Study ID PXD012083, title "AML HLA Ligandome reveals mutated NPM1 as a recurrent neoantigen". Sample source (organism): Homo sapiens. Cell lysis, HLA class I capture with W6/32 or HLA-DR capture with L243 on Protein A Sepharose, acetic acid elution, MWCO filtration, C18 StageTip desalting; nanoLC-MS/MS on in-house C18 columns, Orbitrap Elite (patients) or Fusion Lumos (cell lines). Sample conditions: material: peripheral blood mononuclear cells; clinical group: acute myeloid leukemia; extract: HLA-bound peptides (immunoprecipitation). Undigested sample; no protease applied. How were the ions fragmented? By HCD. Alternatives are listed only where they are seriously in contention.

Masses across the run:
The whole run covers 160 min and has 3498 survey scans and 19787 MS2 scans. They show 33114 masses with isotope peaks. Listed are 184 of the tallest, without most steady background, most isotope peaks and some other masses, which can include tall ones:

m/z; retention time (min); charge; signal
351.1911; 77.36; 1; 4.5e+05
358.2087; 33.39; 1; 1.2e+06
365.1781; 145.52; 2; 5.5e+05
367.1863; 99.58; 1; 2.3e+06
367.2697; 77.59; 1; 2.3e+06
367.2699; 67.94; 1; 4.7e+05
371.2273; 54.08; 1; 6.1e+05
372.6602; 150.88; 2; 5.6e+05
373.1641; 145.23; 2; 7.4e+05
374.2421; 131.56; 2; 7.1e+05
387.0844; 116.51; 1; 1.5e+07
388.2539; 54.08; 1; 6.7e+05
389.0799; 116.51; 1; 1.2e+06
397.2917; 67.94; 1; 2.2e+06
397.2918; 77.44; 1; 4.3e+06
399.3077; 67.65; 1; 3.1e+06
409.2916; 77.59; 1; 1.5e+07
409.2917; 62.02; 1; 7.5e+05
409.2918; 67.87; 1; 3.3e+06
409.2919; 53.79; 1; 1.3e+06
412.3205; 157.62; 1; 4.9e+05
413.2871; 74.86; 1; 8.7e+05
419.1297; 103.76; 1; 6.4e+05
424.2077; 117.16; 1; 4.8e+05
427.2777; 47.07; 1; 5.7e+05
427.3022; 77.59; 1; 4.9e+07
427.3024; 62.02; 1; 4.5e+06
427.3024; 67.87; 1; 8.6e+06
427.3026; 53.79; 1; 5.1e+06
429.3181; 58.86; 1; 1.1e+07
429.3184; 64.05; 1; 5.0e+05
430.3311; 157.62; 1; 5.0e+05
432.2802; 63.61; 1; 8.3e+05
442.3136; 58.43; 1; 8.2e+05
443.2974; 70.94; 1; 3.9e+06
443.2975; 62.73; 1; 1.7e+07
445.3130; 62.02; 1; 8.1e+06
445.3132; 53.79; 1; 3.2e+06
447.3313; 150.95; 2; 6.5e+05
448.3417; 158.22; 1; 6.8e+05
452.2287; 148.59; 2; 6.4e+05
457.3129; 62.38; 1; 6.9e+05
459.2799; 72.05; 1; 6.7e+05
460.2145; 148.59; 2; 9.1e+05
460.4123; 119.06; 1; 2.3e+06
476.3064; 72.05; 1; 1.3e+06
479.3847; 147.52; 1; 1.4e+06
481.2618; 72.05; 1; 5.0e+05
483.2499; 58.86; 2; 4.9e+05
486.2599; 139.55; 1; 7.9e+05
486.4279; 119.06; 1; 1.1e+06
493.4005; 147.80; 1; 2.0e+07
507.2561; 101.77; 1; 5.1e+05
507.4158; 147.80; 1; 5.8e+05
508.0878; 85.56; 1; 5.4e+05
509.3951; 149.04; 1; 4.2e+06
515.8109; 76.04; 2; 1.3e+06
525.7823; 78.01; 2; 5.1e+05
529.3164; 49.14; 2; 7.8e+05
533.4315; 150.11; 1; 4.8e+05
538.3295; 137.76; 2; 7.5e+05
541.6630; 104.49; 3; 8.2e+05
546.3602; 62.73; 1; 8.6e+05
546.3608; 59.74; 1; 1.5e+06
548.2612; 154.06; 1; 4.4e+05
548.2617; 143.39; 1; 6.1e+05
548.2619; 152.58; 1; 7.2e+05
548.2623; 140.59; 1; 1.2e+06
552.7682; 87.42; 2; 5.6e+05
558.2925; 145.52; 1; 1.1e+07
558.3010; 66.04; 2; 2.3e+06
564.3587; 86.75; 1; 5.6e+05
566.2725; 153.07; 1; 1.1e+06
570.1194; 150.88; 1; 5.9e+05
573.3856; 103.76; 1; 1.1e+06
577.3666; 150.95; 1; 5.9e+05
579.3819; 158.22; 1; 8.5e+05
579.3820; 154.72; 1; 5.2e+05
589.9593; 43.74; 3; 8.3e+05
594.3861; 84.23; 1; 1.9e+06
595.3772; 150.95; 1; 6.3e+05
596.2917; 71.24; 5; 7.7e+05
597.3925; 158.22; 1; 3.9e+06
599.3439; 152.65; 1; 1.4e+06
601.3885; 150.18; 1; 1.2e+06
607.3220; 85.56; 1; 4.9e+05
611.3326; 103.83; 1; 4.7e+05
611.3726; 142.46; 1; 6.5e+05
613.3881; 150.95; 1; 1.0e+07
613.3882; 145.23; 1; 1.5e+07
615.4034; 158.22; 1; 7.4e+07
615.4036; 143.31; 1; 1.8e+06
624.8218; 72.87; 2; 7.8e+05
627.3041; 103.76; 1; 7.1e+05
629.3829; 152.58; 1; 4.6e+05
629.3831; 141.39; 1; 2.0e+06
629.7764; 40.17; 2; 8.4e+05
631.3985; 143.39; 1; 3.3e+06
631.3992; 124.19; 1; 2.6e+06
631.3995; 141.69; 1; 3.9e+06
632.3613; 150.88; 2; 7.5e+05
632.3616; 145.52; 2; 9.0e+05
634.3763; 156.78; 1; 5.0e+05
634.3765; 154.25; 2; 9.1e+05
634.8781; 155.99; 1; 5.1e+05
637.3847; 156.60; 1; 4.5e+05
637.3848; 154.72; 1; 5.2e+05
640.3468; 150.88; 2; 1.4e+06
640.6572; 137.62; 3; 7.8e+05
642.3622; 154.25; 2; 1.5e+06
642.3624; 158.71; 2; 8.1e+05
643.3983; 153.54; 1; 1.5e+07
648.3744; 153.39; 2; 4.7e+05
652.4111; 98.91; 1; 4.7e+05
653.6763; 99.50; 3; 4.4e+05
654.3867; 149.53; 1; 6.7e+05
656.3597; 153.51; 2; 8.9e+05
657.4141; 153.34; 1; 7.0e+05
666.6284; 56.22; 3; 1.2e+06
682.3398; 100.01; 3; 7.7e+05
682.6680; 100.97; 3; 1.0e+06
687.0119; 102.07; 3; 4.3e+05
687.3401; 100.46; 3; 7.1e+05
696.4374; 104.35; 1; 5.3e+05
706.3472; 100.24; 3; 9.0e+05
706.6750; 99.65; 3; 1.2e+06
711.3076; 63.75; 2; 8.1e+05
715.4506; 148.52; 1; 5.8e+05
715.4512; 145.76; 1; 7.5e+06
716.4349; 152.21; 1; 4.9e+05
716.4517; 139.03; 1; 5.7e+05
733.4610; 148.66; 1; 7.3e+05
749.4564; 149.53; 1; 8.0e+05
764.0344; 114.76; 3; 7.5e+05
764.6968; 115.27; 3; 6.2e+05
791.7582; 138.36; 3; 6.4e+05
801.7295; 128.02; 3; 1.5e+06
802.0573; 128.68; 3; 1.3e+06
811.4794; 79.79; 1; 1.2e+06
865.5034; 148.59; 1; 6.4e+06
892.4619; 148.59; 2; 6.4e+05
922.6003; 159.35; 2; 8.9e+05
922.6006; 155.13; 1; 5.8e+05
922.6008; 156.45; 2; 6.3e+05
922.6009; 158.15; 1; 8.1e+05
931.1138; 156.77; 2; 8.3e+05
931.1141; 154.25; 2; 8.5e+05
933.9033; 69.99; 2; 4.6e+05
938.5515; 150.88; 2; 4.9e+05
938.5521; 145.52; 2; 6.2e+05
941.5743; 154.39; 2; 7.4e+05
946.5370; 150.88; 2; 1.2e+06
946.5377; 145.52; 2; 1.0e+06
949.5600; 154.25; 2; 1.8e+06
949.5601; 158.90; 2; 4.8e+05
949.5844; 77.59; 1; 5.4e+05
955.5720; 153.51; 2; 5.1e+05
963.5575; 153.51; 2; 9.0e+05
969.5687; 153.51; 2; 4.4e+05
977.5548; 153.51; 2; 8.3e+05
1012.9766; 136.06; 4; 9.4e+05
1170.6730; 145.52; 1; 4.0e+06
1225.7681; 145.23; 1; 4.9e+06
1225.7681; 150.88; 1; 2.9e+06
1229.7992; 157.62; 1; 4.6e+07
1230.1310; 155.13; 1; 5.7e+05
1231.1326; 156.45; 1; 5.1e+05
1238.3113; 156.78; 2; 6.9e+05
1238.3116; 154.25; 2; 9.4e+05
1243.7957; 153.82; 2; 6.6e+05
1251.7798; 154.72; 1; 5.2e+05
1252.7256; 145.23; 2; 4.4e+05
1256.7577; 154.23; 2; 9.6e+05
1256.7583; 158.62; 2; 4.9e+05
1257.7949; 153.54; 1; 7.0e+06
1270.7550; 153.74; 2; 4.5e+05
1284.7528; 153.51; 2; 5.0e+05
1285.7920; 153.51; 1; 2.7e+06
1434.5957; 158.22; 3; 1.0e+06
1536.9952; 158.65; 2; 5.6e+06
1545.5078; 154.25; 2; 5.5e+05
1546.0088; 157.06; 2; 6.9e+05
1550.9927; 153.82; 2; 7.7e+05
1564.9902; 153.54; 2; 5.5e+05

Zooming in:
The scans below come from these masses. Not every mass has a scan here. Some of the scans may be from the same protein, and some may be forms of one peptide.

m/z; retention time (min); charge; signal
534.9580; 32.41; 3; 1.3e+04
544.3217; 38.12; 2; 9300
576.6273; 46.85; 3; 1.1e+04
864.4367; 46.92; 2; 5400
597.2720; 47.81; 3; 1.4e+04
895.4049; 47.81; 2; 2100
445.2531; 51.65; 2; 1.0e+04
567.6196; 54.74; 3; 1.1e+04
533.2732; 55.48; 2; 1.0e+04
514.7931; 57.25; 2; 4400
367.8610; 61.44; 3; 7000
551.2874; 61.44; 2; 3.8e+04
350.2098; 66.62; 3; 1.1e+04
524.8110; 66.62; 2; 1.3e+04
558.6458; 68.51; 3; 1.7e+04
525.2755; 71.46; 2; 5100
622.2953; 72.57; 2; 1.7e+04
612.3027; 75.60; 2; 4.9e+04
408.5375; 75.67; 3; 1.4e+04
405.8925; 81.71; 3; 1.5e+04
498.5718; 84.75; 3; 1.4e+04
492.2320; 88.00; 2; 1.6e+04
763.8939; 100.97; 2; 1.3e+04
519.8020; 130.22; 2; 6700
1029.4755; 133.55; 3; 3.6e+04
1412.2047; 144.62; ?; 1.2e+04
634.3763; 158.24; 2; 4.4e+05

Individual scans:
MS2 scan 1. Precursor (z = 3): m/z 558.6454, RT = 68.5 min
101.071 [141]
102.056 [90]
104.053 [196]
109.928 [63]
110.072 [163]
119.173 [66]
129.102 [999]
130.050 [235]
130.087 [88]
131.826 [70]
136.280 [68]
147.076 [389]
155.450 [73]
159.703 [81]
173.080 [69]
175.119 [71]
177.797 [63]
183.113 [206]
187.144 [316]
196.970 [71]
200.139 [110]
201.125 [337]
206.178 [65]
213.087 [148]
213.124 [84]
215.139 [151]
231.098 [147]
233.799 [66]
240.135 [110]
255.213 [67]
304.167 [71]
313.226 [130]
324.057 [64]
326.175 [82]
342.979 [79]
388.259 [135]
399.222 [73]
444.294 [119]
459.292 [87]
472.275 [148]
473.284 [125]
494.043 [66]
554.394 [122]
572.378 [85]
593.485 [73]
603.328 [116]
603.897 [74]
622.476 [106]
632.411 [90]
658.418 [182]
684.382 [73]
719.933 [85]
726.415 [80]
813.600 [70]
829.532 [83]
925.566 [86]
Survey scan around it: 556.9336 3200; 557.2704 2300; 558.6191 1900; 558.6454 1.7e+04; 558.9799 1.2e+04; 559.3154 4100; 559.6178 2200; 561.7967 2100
Assignment: KETIMNQEKLAKLQ (90%)
Ions assigned:
  101.071 imm(Q)
  102.056 imm(E)
  104.053 imm(M)
  130.050 y1-NH3+
  147.076 y1+
  240.135 b2-H2O+
  313.226 int. KLA
  388.259 y3+
  459.292 y4+
  472.275 b4+
  572.378 y5+
  603.328 b5+

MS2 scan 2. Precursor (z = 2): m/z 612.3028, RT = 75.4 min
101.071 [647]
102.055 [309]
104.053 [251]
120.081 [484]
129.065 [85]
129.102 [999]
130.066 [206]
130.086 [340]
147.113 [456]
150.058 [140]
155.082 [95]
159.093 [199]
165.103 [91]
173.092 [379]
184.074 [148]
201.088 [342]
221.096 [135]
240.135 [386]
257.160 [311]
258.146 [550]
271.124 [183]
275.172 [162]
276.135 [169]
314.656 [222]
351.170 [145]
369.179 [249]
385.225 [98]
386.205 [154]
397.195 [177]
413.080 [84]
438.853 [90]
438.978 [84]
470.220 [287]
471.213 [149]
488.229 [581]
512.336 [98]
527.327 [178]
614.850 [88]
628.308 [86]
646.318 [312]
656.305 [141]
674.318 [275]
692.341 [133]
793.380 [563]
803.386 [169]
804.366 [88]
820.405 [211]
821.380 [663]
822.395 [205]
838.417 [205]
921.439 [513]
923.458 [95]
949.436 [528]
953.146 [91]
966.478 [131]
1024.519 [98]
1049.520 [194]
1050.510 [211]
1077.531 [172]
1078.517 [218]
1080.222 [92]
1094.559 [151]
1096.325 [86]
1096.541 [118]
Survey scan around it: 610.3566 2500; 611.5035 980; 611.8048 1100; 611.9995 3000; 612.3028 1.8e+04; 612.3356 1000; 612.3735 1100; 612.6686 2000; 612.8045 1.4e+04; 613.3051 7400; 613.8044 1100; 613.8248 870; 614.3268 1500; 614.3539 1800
Assignment: EAMRWFQQK (99%)
Ions assigned:
  101.071 imm(Q)
  102.055 a1+
  104.053 imm(M)
  120.081 imm(F)
  129.102 y1-H2O+
  130.086 y1-NH3+
  147.113 y1+
  159.093 imm(W)
  173.092 a2+
  201.088 b2+
  257.160 y2-H2O+
  258.146 y2-NH3+
  275.172 y2+
  276.135 int. FQ
  386.205 y3-NH3+
  470.220 b4-H2O+
  488.229 b4+
  656.305 b5-H2O+
  793.380 a6+
  821.380 b6+
  921.439 a7+
  949.436 b7+
  1077.531 y8-NH3+
  1094.559 y8+

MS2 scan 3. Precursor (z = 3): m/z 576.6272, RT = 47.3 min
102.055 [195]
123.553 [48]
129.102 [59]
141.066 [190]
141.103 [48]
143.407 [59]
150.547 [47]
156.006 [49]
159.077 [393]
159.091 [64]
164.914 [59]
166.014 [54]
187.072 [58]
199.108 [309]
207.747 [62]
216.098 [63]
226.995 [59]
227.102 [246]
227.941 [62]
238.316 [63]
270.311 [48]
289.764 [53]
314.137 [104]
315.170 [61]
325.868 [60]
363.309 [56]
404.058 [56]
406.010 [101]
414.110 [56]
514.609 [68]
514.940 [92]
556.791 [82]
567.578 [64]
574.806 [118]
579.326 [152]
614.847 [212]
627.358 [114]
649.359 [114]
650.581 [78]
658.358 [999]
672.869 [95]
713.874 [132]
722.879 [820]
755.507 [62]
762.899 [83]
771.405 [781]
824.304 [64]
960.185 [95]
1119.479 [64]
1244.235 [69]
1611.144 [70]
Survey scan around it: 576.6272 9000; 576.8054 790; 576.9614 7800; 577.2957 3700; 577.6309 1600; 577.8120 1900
Assignment: GEPESAGPSRAVRQSVT (90%)
Ions assigned:
  102.055 y1-H2O+
  159.077 a2+
  187.072 b2+
  199.108 int. EP-CO
  216.098 int. QS
  227.102 int. EP
  314.137 int. PES
  514.609 y15+++
  514.940 y15+++ isotope
  579.326 y11++
  614.847 y12++
  649.359 y13-H2O++
  658.358 y13++
  713.874 y14-H2O++
  722.879 y14++
  762.899 y15-NH3++
  771.405 y15++

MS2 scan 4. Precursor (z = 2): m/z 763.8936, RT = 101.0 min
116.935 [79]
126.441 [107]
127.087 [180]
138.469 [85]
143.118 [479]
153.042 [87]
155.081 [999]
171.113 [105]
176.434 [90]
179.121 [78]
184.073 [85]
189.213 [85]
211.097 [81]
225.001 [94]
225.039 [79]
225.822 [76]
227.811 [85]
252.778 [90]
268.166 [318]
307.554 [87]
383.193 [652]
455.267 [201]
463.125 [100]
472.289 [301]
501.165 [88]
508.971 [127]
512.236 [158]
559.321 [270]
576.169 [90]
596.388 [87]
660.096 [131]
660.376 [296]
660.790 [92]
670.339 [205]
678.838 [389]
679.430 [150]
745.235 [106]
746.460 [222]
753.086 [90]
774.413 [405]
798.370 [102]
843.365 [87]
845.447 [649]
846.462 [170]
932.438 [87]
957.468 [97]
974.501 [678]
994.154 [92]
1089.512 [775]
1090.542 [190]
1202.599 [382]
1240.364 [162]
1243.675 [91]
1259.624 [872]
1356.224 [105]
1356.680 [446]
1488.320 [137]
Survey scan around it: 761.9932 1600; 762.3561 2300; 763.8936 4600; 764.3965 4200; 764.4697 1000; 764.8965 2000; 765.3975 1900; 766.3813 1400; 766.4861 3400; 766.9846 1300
Assignment: GIPGLDEANTSPRLS (99%)
Ions assigned:
  127.087 int. PG-CO
  143.118 a2+
  155.081 int. PG
  171.113 b2+
  268.166 b3+
  383.193 int. PGLD
  455.267 y4-NH3+
  472.289 y4+
  512.236 int. PGLDE
  559.321 y5+
  660.376 y6+
  678.838 y13++
  774.413 y7+
  845.447 y8+
  957.468 y9-NH3+
  974.501 y9+
  1089.512 y10+
  1202.599 y11+
  1259.624 y12+
  1356.680 y13+

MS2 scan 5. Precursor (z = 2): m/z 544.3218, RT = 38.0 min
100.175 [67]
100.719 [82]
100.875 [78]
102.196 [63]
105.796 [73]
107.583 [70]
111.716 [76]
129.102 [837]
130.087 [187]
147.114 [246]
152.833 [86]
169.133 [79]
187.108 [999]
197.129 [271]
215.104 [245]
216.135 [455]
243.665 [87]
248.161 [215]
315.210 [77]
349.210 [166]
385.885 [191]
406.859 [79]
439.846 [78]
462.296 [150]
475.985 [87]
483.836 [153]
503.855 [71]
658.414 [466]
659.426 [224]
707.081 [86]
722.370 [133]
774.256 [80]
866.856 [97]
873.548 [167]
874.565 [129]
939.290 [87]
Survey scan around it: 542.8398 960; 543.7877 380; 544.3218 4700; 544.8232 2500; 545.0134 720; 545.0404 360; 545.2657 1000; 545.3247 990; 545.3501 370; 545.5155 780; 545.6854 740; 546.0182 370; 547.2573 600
Assignment: DVSKPVLTTK (99%)
Ions assigned:
  129.102 y1-H2O+
  130.087 y1-NH3+
  147.114 y1+
  169.133 int. PV-CO
  187.108 a2+
  197.129 int. PV
  215.104 b2+
  216.135 int. SK
  248.161 y2+
  349.210 y3+
  462.296 y4+
  658.414 y6+
  873.548 y8+

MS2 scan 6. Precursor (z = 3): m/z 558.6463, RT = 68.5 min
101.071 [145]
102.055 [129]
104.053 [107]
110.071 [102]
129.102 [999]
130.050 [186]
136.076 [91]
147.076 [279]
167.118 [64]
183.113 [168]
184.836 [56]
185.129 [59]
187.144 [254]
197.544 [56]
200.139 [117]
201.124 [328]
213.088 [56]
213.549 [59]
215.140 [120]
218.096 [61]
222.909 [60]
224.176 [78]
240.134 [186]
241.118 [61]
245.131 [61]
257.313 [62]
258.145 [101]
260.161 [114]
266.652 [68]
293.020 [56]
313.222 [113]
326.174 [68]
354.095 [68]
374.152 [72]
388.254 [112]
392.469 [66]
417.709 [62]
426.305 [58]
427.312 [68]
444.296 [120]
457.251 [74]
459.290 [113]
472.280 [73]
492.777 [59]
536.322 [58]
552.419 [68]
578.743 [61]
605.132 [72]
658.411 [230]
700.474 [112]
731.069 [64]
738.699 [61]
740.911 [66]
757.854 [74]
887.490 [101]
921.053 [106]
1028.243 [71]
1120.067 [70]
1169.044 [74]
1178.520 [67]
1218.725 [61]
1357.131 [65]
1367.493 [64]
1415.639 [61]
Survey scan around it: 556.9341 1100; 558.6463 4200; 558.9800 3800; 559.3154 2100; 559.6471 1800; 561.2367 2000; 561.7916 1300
Same precursor as scan 1 and at about the same time. Recurring here: scan 1's b4+, y1+, y3+ and y4+.
Assignment: KETIMNQEKLAKLQ (99%)
Ions assigned:
  101.071 imm(Q)
  102.055 imm(E)
  104.053 imm(M)
  130.050 y1-NH3+
  147.076 y1+
  240.134 b2-H2O+
  241.118 b2-NH3+
  258.145 b2+
  260.161 y2+
  313.222 int. KLA
  374.152 int. MNQ
  388.254 y3+
  426.305 int. LAKL
  459.290 y4+
  472.280 b4+
  536.322 y9++
  700.474 y6+

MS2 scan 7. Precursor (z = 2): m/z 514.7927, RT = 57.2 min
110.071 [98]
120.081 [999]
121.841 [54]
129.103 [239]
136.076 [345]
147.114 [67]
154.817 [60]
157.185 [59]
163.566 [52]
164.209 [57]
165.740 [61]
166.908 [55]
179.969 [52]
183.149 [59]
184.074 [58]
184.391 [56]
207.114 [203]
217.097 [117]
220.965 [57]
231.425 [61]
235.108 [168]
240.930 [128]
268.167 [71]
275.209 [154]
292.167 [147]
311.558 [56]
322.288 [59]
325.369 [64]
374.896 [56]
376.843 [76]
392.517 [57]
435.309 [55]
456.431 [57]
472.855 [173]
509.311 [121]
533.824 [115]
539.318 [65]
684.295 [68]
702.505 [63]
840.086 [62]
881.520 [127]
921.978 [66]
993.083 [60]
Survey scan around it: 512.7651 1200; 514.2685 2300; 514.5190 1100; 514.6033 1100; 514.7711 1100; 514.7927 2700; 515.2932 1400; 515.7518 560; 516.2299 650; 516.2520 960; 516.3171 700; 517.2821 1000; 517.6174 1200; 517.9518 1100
Assignment: FSATLAYKK (99%)
Ions assigned:
  120.081 imm(F)
  129.103 y1-H2O+
  136.076 imm(Y)
  147.114 y1+
  207.114 a2+
  217.097 b2-H2O+
  235.108 b2+
  275.209 y2+
  292.167 int. YK
  509.311 y4+
  881.520 y8+

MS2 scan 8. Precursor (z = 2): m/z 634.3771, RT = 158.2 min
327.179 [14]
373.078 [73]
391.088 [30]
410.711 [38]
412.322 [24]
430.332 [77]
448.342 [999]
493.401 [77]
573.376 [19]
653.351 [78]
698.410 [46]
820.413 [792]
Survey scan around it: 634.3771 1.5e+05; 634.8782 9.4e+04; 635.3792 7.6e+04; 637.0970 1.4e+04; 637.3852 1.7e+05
Assignment: no peptide assigned

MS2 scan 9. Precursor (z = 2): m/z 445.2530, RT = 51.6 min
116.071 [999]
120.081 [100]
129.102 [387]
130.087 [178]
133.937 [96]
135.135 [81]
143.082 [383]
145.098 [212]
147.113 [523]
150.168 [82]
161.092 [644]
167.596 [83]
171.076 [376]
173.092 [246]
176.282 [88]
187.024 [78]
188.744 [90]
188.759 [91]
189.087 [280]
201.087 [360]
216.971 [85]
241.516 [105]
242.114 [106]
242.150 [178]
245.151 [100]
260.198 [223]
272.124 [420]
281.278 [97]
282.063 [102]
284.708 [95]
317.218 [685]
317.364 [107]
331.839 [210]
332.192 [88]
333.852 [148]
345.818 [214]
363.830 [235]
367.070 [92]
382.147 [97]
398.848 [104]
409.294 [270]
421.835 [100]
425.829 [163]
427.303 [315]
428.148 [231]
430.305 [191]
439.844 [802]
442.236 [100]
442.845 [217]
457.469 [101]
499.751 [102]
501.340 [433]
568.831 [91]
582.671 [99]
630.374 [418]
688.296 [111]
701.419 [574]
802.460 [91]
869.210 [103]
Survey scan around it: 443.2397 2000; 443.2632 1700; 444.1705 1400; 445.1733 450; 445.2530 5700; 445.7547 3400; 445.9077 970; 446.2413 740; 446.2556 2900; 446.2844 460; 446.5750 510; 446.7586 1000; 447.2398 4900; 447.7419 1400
Assignment: STAEAIGLK (99%)
Ions assigned:
  129.102 y1-H2O+
  130.087 y1-NH3+
  147.113 y1+
  161.092 a2+
  171.076 b2-H2O+
  189.087 b2+
  242.114 b3-H2O+
  242.150 int. AIG
  260.198 y2+
  272.124 int. AEA
  317.218 y3+
  430.305 y4+
  501.340 y5+
  630.374 y6+
  701.419 y7+
  802.460 y8+

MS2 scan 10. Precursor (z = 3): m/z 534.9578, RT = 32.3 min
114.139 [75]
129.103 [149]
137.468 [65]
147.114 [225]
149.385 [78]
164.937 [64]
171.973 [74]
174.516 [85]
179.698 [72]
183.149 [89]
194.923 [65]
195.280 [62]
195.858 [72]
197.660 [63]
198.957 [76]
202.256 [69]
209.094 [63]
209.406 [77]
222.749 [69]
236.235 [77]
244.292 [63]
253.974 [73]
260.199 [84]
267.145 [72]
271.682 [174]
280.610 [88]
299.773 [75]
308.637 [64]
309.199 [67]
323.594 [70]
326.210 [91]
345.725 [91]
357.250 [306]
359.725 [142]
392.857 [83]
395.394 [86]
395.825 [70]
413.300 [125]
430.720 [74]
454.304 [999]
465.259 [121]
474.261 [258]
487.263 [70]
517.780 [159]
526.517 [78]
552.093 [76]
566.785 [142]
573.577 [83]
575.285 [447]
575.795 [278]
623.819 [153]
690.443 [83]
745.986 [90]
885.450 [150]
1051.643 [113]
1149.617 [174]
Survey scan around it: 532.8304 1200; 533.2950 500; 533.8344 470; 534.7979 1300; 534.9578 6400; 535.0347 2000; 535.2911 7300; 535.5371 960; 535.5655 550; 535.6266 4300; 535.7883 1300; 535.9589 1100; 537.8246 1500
Assignment: KRKFSAGGDSDPPLK (99%)
Ions assigned:
  129.103 y1-H2O+
  147.114 y1+
  260.199 y2+
  271.682 b4-H2O++
  357.250 y3+
  359.725 b6++
  413.300 b3+
  454.304 y4+
  465.259 b9-H2O++
  474.261 b9++
  517.780 b10++
  566.785 b11-NH3++
  575.285 b11++
  623.819 b12++
  885.450 y9+

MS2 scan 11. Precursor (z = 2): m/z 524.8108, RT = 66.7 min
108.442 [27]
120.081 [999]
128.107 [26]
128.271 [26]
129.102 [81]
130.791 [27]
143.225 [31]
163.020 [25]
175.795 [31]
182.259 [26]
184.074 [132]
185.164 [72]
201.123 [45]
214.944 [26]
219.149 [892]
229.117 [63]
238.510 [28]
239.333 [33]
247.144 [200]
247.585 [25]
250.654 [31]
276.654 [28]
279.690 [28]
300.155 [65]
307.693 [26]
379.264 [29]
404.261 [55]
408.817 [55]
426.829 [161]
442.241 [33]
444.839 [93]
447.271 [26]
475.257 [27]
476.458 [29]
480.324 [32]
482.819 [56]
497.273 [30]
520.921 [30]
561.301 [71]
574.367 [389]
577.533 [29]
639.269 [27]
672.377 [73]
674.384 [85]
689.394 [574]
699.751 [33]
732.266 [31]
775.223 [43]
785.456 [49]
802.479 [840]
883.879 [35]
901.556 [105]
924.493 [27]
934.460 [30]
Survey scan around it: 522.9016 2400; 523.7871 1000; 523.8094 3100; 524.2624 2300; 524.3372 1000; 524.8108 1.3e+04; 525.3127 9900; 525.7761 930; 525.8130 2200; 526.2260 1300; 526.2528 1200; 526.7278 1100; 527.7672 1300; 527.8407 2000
Assignment: FVIDAVRTK (99%)
Ions assigned:
  120.081 imm(F)
  129.102 y1-H2O+
  201.123 int. ID-CO
  219.149 a2+
  229.117 int. ID
  247.144 b2+
  300.155 int. IDA
  404.261 y3+
  442.241 int. DAVR
  475.257 b4+
  574.367 y5+
  689.394 y6+
  785.456 y7-NH3+
  802.479 y7+
  901.556 y8+

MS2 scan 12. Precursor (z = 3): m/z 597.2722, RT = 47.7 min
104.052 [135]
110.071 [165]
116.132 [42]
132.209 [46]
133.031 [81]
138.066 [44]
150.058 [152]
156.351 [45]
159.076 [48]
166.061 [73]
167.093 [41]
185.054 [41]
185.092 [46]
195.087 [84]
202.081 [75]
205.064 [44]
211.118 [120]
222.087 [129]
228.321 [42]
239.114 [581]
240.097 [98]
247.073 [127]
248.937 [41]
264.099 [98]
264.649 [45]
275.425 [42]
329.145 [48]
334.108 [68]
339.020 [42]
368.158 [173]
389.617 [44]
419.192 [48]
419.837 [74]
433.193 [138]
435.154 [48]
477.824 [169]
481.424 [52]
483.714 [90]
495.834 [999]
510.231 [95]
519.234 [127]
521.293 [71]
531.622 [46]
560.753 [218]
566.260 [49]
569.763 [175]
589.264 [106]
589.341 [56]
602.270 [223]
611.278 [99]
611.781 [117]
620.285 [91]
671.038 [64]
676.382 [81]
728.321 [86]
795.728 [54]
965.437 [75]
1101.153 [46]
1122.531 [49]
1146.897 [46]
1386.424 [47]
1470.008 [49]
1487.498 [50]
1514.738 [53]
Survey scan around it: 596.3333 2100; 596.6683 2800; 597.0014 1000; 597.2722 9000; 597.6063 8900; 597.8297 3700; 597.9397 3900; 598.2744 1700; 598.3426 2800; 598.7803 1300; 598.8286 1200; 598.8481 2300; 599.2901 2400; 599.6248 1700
Assignment: THETGTTHTATTVTSNM (99%)
Ions assigned:
  104.052 imm(M)
  110.071 imm(H)
  150.058 y1+
  159.076 int. TG
  202.081 int. SN
  211.118 a2+
  239.114 b2+
  247.073 y2-NH3+
  264.099 y2+
  334.108 y3-NH3+
  368.158 b3+
  433.193 b8++
  435.154 y4-NH3+
  483.714 b9++
  510.231 b10-H2O++
  519.234 b10++
  560.753 b11-H2O++
  569.763 b11++
  611.278 b12-H2O++
  611.781 b12-H2O++ isotope
  620.285 b12++
  728.321 b7+

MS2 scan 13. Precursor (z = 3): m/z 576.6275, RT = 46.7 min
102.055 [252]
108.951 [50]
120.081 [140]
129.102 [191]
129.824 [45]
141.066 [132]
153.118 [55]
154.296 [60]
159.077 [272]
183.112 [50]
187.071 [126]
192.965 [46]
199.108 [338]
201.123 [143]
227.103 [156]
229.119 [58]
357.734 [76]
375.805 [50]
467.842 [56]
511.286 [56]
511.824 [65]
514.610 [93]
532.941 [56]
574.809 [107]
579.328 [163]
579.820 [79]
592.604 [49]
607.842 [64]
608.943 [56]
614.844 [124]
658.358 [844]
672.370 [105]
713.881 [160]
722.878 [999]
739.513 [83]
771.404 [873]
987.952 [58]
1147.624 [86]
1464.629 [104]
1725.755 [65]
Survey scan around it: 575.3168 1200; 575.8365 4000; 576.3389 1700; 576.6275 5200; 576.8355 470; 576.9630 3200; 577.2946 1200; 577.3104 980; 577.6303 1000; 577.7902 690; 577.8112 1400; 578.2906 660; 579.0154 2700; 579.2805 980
The same precursor as scan 3. Recurring here: scan 3's b2+, y11++, y12++, y13++, y14++ and y15++.
Assignment: GEPESAGPSRAVRQSVT (90%)
Ions assigned:
  102.055 y1-H2O+
  159.077 a2+
  187.071 b2+
  199.108 int. EP-CO
  201.123 y2-H2O+
  227.103 int. EP
  579.328 y11++
  614.844 y12++
  658.358 y13++
  672.370 y6-NH3+
  713.881 y14-H2O++
  722.878 y14++
  771.404 y15++

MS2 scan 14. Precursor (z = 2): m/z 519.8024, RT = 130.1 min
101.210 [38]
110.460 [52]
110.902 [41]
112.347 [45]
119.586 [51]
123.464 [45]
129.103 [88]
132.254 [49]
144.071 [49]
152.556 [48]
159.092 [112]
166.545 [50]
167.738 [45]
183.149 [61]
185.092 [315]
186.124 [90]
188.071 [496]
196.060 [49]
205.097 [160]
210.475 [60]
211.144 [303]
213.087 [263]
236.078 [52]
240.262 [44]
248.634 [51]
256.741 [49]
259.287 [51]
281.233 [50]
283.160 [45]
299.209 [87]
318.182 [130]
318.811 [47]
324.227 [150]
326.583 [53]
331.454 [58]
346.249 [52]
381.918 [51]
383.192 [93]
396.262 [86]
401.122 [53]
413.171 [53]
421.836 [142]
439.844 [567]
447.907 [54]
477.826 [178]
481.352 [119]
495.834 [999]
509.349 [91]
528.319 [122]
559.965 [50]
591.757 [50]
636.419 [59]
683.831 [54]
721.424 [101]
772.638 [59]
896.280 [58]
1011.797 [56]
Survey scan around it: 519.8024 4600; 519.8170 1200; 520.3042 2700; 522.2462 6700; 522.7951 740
Assignment: DPLGKPLLW (99%)
Ions assigned:
  159.092 imm(W)
  185.092 a2+
  205.097 y1+
  213.087 b2+
  318.182 y2+
  383.192 b4+
  528.319 y4+
  721.424 b7+

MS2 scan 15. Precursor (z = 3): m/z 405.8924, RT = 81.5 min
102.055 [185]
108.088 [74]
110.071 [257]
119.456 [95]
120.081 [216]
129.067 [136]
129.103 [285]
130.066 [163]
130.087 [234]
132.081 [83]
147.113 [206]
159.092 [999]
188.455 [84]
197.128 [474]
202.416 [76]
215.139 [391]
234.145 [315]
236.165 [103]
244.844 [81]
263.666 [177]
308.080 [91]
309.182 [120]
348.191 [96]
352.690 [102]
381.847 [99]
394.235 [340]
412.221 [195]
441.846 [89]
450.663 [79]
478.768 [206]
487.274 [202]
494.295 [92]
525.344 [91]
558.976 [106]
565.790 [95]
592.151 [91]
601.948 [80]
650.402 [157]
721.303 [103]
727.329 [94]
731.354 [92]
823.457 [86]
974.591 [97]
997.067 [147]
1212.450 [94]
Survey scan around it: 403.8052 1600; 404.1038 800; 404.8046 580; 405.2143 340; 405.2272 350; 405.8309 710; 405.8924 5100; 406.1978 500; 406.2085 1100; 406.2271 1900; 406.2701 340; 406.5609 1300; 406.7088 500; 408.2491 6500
Assignment: EIWHRFLSK (99%)
Ions assigned:
  102.055 a1+
  110.071 imm(H)
  120.081 imm(F)
  129.103 y1-H2O+
  130.087 y1-NH3+
  147.113 y1+
  159.092 imm(W)
  215.139 a2+
  234.145 y2+
  348.191 int. FLS
  352.690 b5-H2O++
  394.235 y6++
  487.274 y7++
  494.295 y4+
  650.402 y5+

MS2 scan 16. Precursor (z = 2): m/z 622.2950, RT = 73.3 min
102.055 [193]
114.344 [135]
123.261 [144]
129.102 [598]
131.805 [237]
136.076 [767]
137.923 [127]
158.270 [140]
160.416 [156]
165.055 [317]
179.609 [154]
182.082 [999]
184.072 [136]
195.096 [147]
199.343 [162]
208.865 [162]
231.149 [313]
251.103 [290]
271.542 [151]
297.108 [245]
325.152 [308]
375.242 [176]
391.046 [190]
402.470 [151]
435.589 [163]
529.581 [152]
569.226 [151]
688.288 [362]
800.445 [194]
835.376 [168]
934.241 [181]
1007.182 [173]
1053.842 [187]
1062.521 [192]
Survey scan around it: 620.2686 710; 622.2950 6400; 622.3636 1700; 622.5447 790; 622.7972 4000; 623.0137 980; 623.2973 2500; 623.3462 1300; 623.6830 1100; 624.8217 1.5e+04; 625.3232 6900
Assignment: no confident match

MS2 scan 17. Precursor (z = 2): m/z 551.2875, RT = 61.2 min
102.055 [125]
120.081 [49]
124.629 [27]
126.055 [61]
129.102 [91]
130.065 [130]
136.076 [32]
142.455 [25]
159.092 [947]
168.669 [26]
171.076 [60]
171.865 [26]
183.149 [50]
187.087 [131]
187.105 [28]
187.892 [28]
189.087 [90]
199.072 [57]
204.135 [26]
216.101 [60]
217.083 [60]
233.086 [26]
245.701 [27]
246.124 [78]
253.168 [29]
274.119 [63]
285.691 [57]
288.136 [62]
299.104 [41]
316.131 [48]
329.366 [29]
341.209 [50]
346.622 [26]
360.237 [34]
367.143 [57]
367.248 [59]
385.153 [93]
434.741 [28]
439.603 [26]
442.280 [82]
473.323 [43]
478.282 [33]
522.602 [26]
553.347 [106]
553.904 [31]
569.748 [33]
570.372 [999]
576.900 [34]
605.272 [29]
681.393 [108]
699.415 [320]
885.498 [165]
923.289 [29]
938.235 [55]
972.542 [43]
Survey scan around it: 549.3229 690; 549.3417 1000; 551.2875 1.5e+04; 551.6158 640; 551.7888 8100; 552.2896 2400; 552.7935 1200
Assignment: ESWEPLRGK (99%)
Ions assigned:
  102.055 a1+
  129.102 y1-H2O+
  159.092 imm(W)
  187.105 y2-NH3+
  189.087 a2+
  199.072 b2-H2O+
  204.135 y2+
  217.083 b2+
  246.124 int. SW-CO
  274.119 int. SW
  285.691 y5++
  288.136 int. WE-CO
  316.131 int. WE
  341.209 y6-H2O++
  360.237 y3+
  367.248 int. PLR
  385.153 b3-H2O+
  434.741 y7-NH3++
  473.323 y4+
  553.347 y5-NH3+
  570.372 y5+
  699.415 y6+
  885.498 y7+
  972.542 y8+

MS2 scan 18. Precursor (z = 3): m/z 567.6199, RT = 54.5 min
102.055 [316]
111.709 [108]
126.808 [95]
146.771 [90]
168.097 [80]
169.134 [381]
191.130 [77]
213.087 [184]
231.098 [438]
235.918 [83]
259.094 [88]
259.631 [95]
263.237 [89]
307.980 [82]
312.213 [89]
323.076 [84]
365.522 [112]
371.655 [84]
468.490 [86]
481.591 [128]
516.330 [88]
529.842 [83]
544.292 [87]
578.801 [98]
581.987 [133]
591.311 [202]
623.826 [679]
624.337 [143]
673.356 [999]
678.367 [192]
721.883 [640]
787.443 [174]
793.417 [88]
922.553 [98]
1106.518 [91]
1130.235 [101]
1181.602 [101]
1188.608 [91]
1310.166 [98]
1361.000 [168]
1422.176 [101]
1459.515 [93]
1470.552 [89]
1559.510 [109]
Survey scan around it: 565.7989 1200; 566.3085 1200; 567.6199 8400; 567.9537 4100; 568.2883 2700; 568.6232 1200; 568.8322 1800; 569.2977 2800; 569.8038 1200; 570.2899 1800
Assignment: EEPVDSRTPVTERVS (90%)
Ions assigned:
  102.055 a1+
  231.098 a2+
  259.094 b2+
  481.591 y13+++
  591.311 y5+
  623.826 y11++
  673.356 y12++
  721.883 y13++
  787.443 y7+

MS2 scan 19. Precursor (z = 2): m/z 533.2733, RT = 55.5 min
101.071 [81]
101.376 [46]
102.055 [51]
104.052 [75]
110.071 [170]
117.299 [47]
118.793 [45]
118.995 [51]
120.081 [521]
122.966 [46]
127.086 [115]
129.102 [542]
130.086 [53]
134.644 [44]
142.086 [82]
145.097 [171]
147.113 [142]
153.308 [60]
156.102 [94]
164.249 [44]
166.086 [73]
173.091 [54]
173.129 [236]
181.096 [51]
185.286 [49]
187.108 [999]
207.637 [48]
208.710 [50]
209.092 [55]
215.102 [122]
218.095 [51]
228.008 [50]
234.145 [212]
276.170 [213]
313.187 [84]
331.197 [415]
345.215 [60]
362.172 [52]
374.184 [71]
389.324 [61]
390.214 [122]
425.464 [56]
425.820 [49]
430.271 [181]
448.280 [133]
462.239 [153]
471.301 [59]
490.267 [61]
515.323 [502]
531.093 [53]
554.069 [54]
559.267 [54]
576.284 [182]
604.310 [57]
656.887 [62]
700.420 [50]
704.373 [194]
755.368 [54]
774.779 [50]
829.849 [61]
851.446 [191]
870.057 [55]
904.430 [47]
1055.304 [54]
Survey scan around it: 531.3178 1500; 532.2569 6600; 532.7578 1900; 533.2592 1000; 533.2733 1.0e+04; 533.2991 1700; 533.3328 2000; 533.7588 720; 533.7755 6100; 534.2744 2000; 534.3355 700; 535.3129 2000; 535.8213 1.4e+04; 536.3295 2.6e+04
Assignment: DVFKNMPSK (99%)
Ions assigned:
  104.052 imm(M)
  120.081 imm(F)
  129.102 y1-H2O+
  130.086 y1-NH3+
  147.113 y1+
  187.108 a2+
  215.102 b2+
  234.145 y2+
  276.170 int. FK
  313.187 y3-H2O+
  331.197 y3+
  362.172 b3+
  374.184 int. KNM
  390.214 int. FKN
  462.239 y4+
  490.267 b4+
  576.284 y5+
  604.310 b5+
  704.373 y6+
  851.446 y7+

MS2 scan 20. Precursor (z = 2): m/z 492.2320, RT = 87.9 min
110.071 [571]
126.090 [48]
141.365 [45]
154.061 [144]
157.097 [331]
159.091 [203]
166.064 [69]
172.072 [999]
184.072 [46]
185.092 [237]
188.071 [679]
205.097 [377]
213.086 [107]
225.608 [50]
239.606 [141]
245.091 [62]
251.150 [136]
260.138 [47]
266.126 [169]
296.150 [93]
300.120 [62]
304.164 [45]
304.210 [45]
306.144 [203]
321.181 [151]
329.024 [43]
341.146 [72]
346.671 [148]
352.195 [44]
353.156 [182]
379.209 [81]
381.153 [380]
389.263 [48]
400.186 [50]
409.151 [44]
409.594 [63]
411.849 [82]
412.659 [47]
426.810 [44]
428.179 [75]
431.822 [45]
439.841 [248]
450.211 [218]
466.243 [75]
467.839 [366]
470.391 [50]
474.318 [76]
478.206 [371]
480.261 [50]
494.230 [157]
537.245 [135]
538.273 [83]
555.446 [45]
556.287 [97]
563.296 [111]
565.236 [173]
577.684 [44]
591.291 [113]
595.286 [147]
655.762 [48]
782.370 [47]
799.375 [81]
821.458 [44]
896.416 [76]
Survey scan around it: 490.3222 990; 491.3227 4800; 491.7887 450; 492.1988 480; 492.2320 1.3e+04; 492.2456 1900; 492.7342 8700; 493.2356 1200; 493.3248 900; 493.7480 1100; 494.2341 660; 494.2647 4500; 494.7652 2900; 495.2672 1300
Assignment: SPDGAHLTW (99%)
Ions assigned:
  110.071 imm(H)
  157.097 a2+
  159.091 imm(W)
  185.092 b2+
  205.097 y1+
  266.126 int. GAH
  300.120 b3+
  306.144 y2+
  341.146 int. PDGA
  352.195 int. HLT
  379.209 int. GAHL
  381.153 int. DGAH
  400.186 y7++
  428.179 b5+
  478.206 int. PDGAH
  537.245 a6+
  538.273 y4-H2O+
  556.287 y4+
  565.236 b6+
  591.291 int. PDGAHL
  799.375 y7+
  896.416 y8+

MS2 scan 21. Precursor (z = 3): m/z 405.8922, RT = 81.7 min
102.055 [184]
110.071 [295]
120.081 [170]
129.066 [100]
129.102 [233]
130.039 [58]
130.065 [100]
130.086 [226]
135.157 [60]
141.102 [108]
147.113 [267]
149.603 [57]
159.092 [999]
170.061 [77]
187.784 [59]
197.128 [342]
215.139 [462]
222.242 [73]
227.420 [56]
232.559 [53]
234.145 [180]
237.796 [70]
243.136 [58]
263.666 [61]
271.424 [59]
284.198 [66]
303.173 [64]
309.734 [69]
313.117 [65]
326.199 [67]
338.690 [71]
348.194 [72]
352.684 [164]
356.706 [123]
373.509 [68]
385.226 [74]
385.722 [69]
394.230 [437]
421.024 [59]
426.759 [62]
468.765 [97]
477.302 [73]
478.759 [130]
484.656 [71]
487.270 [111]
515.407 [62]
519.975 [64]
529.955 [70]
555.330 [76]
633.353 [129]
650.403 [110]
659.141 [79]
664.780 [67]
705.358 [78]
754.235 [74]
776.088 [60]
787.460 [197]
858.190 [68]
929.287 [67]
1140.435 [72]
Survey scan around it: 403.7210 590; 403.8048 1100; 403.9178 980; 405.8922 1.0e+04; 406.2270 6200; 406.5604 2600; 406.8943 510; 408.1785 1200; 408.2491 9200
Same precursor as scan 15 and at about the same time. Shared peaks include that scan's y1+, y2+, y5+, y6++ and y7++.
Assignment: EIWHRFLSK (99%)
Ions assigned:
  102.055 a1+
  110.071 imm(H)
  120.081 imm(F)
  129.102 y1-H2O+
  130.086 y1-NH3+
  147.113 y1+
  159.092 imm(W)
  215.139 a2+
  234.145 y2+
  243.136 b2+
  348.194 int. FLS
  352.684 b5-H2O++
  385.226 y6-H2O++
  385.722 y6-NH3++
  394.230 y6++
  478.759 y7-NH3++
  487.270 y7++
  650.403 y5+
  705.358 b5-NH3+
  787.460 y6+

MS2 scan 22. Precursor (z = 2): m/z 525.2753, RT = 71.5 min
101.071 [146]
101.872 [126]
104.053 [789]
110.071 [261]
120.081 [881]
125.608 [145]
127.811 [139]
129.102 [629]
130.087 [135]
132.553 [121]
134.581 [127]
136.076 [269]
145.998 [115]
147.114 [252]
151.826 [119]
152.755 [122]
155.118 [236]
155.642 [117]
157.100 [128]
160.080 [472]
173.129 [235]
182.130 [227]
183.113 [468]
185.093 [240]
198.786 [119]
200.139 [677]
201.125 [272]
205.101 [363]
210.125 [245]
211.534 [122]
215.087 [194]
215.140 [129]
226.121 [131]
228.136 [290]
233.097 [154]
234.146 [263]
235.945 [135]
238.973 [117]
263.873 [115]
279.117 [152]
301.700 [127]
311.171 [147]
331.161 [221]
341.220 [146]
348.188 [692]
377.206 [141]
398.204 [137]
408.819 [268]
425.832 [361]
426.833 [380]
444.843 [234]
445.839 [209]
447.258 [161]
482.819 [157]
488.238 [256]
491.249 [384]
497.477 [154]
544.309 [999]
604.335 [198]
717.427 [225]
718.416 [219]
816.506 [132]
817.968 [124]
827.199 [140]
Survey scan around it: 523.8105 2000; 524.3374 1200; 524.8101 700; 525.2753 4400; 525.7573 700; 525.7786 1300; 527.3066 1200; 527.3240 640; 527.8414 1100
Assignment: QVMFPVNSK (99%)
Ions assigned:
  101.071 a1+
  104.053 imm(M)
  120.081 imm(F)
  129.102 y1-H2O+
  130.087 y1-NH3+
  147.114 y1+
  200.139 a2+
  210.125 b2-H2O+
  228.136 b2+
  234.146 y2+
  311.171 int. PVN
  331.161 y3-NH3+
  348.188 y3+
  398.204 int. PVNS
  447.258 y4+
  488.238 b4-H2O+
  544.309 y5+

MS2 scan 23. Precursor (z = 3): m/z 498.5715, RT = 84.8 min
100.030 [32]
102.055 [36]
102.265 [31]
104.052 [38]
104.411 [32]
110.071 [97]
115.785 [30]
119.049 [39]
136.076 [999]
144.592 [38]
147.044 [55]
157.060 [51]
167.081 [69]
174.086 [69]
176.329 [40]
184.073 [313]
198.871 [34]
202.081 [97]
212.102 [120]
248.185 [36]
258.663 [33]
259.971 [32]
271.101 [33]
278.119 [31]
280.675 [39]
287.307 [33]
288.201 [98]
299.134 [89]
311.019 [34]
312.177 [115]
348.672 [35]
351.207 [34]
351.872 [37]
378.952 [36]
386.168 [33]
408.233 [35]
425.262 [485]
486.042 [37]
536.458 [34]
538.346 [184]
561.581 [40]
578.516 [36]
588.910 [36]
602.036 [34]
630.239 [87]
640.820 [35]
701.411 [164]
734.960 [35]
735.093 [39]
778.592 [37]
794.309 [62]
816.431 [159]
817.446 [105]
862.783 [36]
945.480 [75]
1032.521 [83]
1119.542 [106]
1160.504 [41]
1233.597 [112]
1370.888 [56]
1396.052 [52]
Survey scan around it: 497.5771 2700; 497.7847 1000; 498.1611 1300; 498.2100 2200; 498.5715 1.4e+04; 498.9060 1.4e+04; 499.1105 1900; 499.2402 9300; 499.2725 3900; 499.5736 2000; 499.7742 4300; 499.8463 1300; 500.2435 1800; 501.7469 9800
Assignment: YPNSSEDYIHRI (99%)
Ions assigned:
  102.055 imm(E)
  110.071 imm(H)
  136.076 imm(Y)
  174.086 int. NS-CO
  184.073 int. NS-H2O
  202.081 int. NS
  212.102 int. PN
  288.201 y2+
  299.134 int. PNS
  351.207 y5++
  386.168 int. PNSS
  408.233 y3-NH3+
  425.262 y3+
  538.346 y4+
  630.239 int. PNSSED
  701.411 y5+
  816.431 y6+
  945.480 y7+
  1032.521 y8+
  1119.542 y9+
  1233.597 y10+

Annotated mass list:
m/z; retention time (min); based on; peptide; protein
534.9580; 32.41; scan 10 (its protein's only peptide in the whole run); KRKFSAGGDSDPPLK; ZC3H11A (rests on one peptide)
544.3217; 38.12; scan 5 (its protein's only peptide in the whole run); DVSKPVLTTK; PSMG3 (rests on one peptide)
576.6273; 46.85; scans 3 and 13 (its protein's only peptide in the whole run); GEPESAGPSRAVRQSVT; EMD (rests on one peptide)
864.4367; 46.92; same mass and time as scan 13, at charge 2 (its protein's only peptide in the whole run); GEPESAGPSRAVRQSVT; EMD (rests on one peptide)
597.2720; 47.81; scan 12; THETGTTHTATTVTSNM; HCFC1
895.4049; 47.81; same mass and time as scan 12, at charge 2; THETGTTHTATTVTSNM; HCFC1
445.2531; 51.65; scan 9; STAEAIGLK; STAU2
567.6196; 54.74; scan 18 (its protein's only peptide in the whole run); EEPVDSRTPVTERVS; MECP2 (rests on one peptide)
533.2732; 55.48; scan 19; DVFKNMPSK; CHD4
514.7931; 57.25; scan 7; FSATLAYKK; DOCK2
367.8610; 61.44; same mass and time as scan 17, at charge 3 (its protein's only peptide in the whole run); ESWEPLRGK; FTSJ3 (rests on one peptide)
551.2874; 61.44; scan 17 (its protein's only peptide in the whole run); ESWEPLRGK; FTSJ3 (rests on one peptide)
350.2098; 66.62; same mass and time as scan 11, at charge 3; FVIDAVRTK; EIF3M
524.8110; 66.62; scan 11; FVIDAVRTK; EIF3M
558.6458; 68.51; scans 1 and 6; KETIMNQEKLAKLQ; BTF3
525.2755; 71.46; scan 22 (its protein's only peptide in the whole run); QVMFPVNSK; ZBED4 (rests on one peptide)
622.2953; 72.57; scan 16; unassigned; -
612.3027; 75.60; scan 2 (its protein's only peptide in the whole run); EAMRWFQQK; RPL11 (rests on one peptide)
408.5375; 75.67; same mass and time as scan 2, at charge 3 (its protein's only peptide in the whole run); EAMRWFQQK; RPL11 (rests on one peptide)
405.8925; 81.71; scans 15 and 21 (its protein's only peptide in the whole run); EIWHRFLSK; GIMAP7 (rests on one peptide)
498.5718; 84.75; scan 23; YPNSSEDYIHRI; DDX5
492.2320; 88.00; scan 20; SPDGAHLTW; HCFC1
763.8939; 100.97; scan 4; GIPGLDEANTSPRLS; DOCK2
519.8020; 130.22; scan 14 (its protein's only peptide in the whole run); DPLGKPLLW; HHEX (rests on one peptide)
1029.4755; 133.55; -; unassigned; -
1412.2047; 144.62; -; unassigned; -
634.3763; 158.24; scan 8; unassigned; -

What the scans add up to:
- Scans 4 and 7: 2 peptides of Dedicator of cytokinesis protein 2 (DOCK2, Q92608). These scans cover residues 704-712 and 1770-1784 of its 1830 residues.
- Scans 12 and 20: 2 peptides of Host cell factor 1 (HCFC1, P51610). These scans cover residues 1424-1440 and 1902-1910 of its 2035 residues.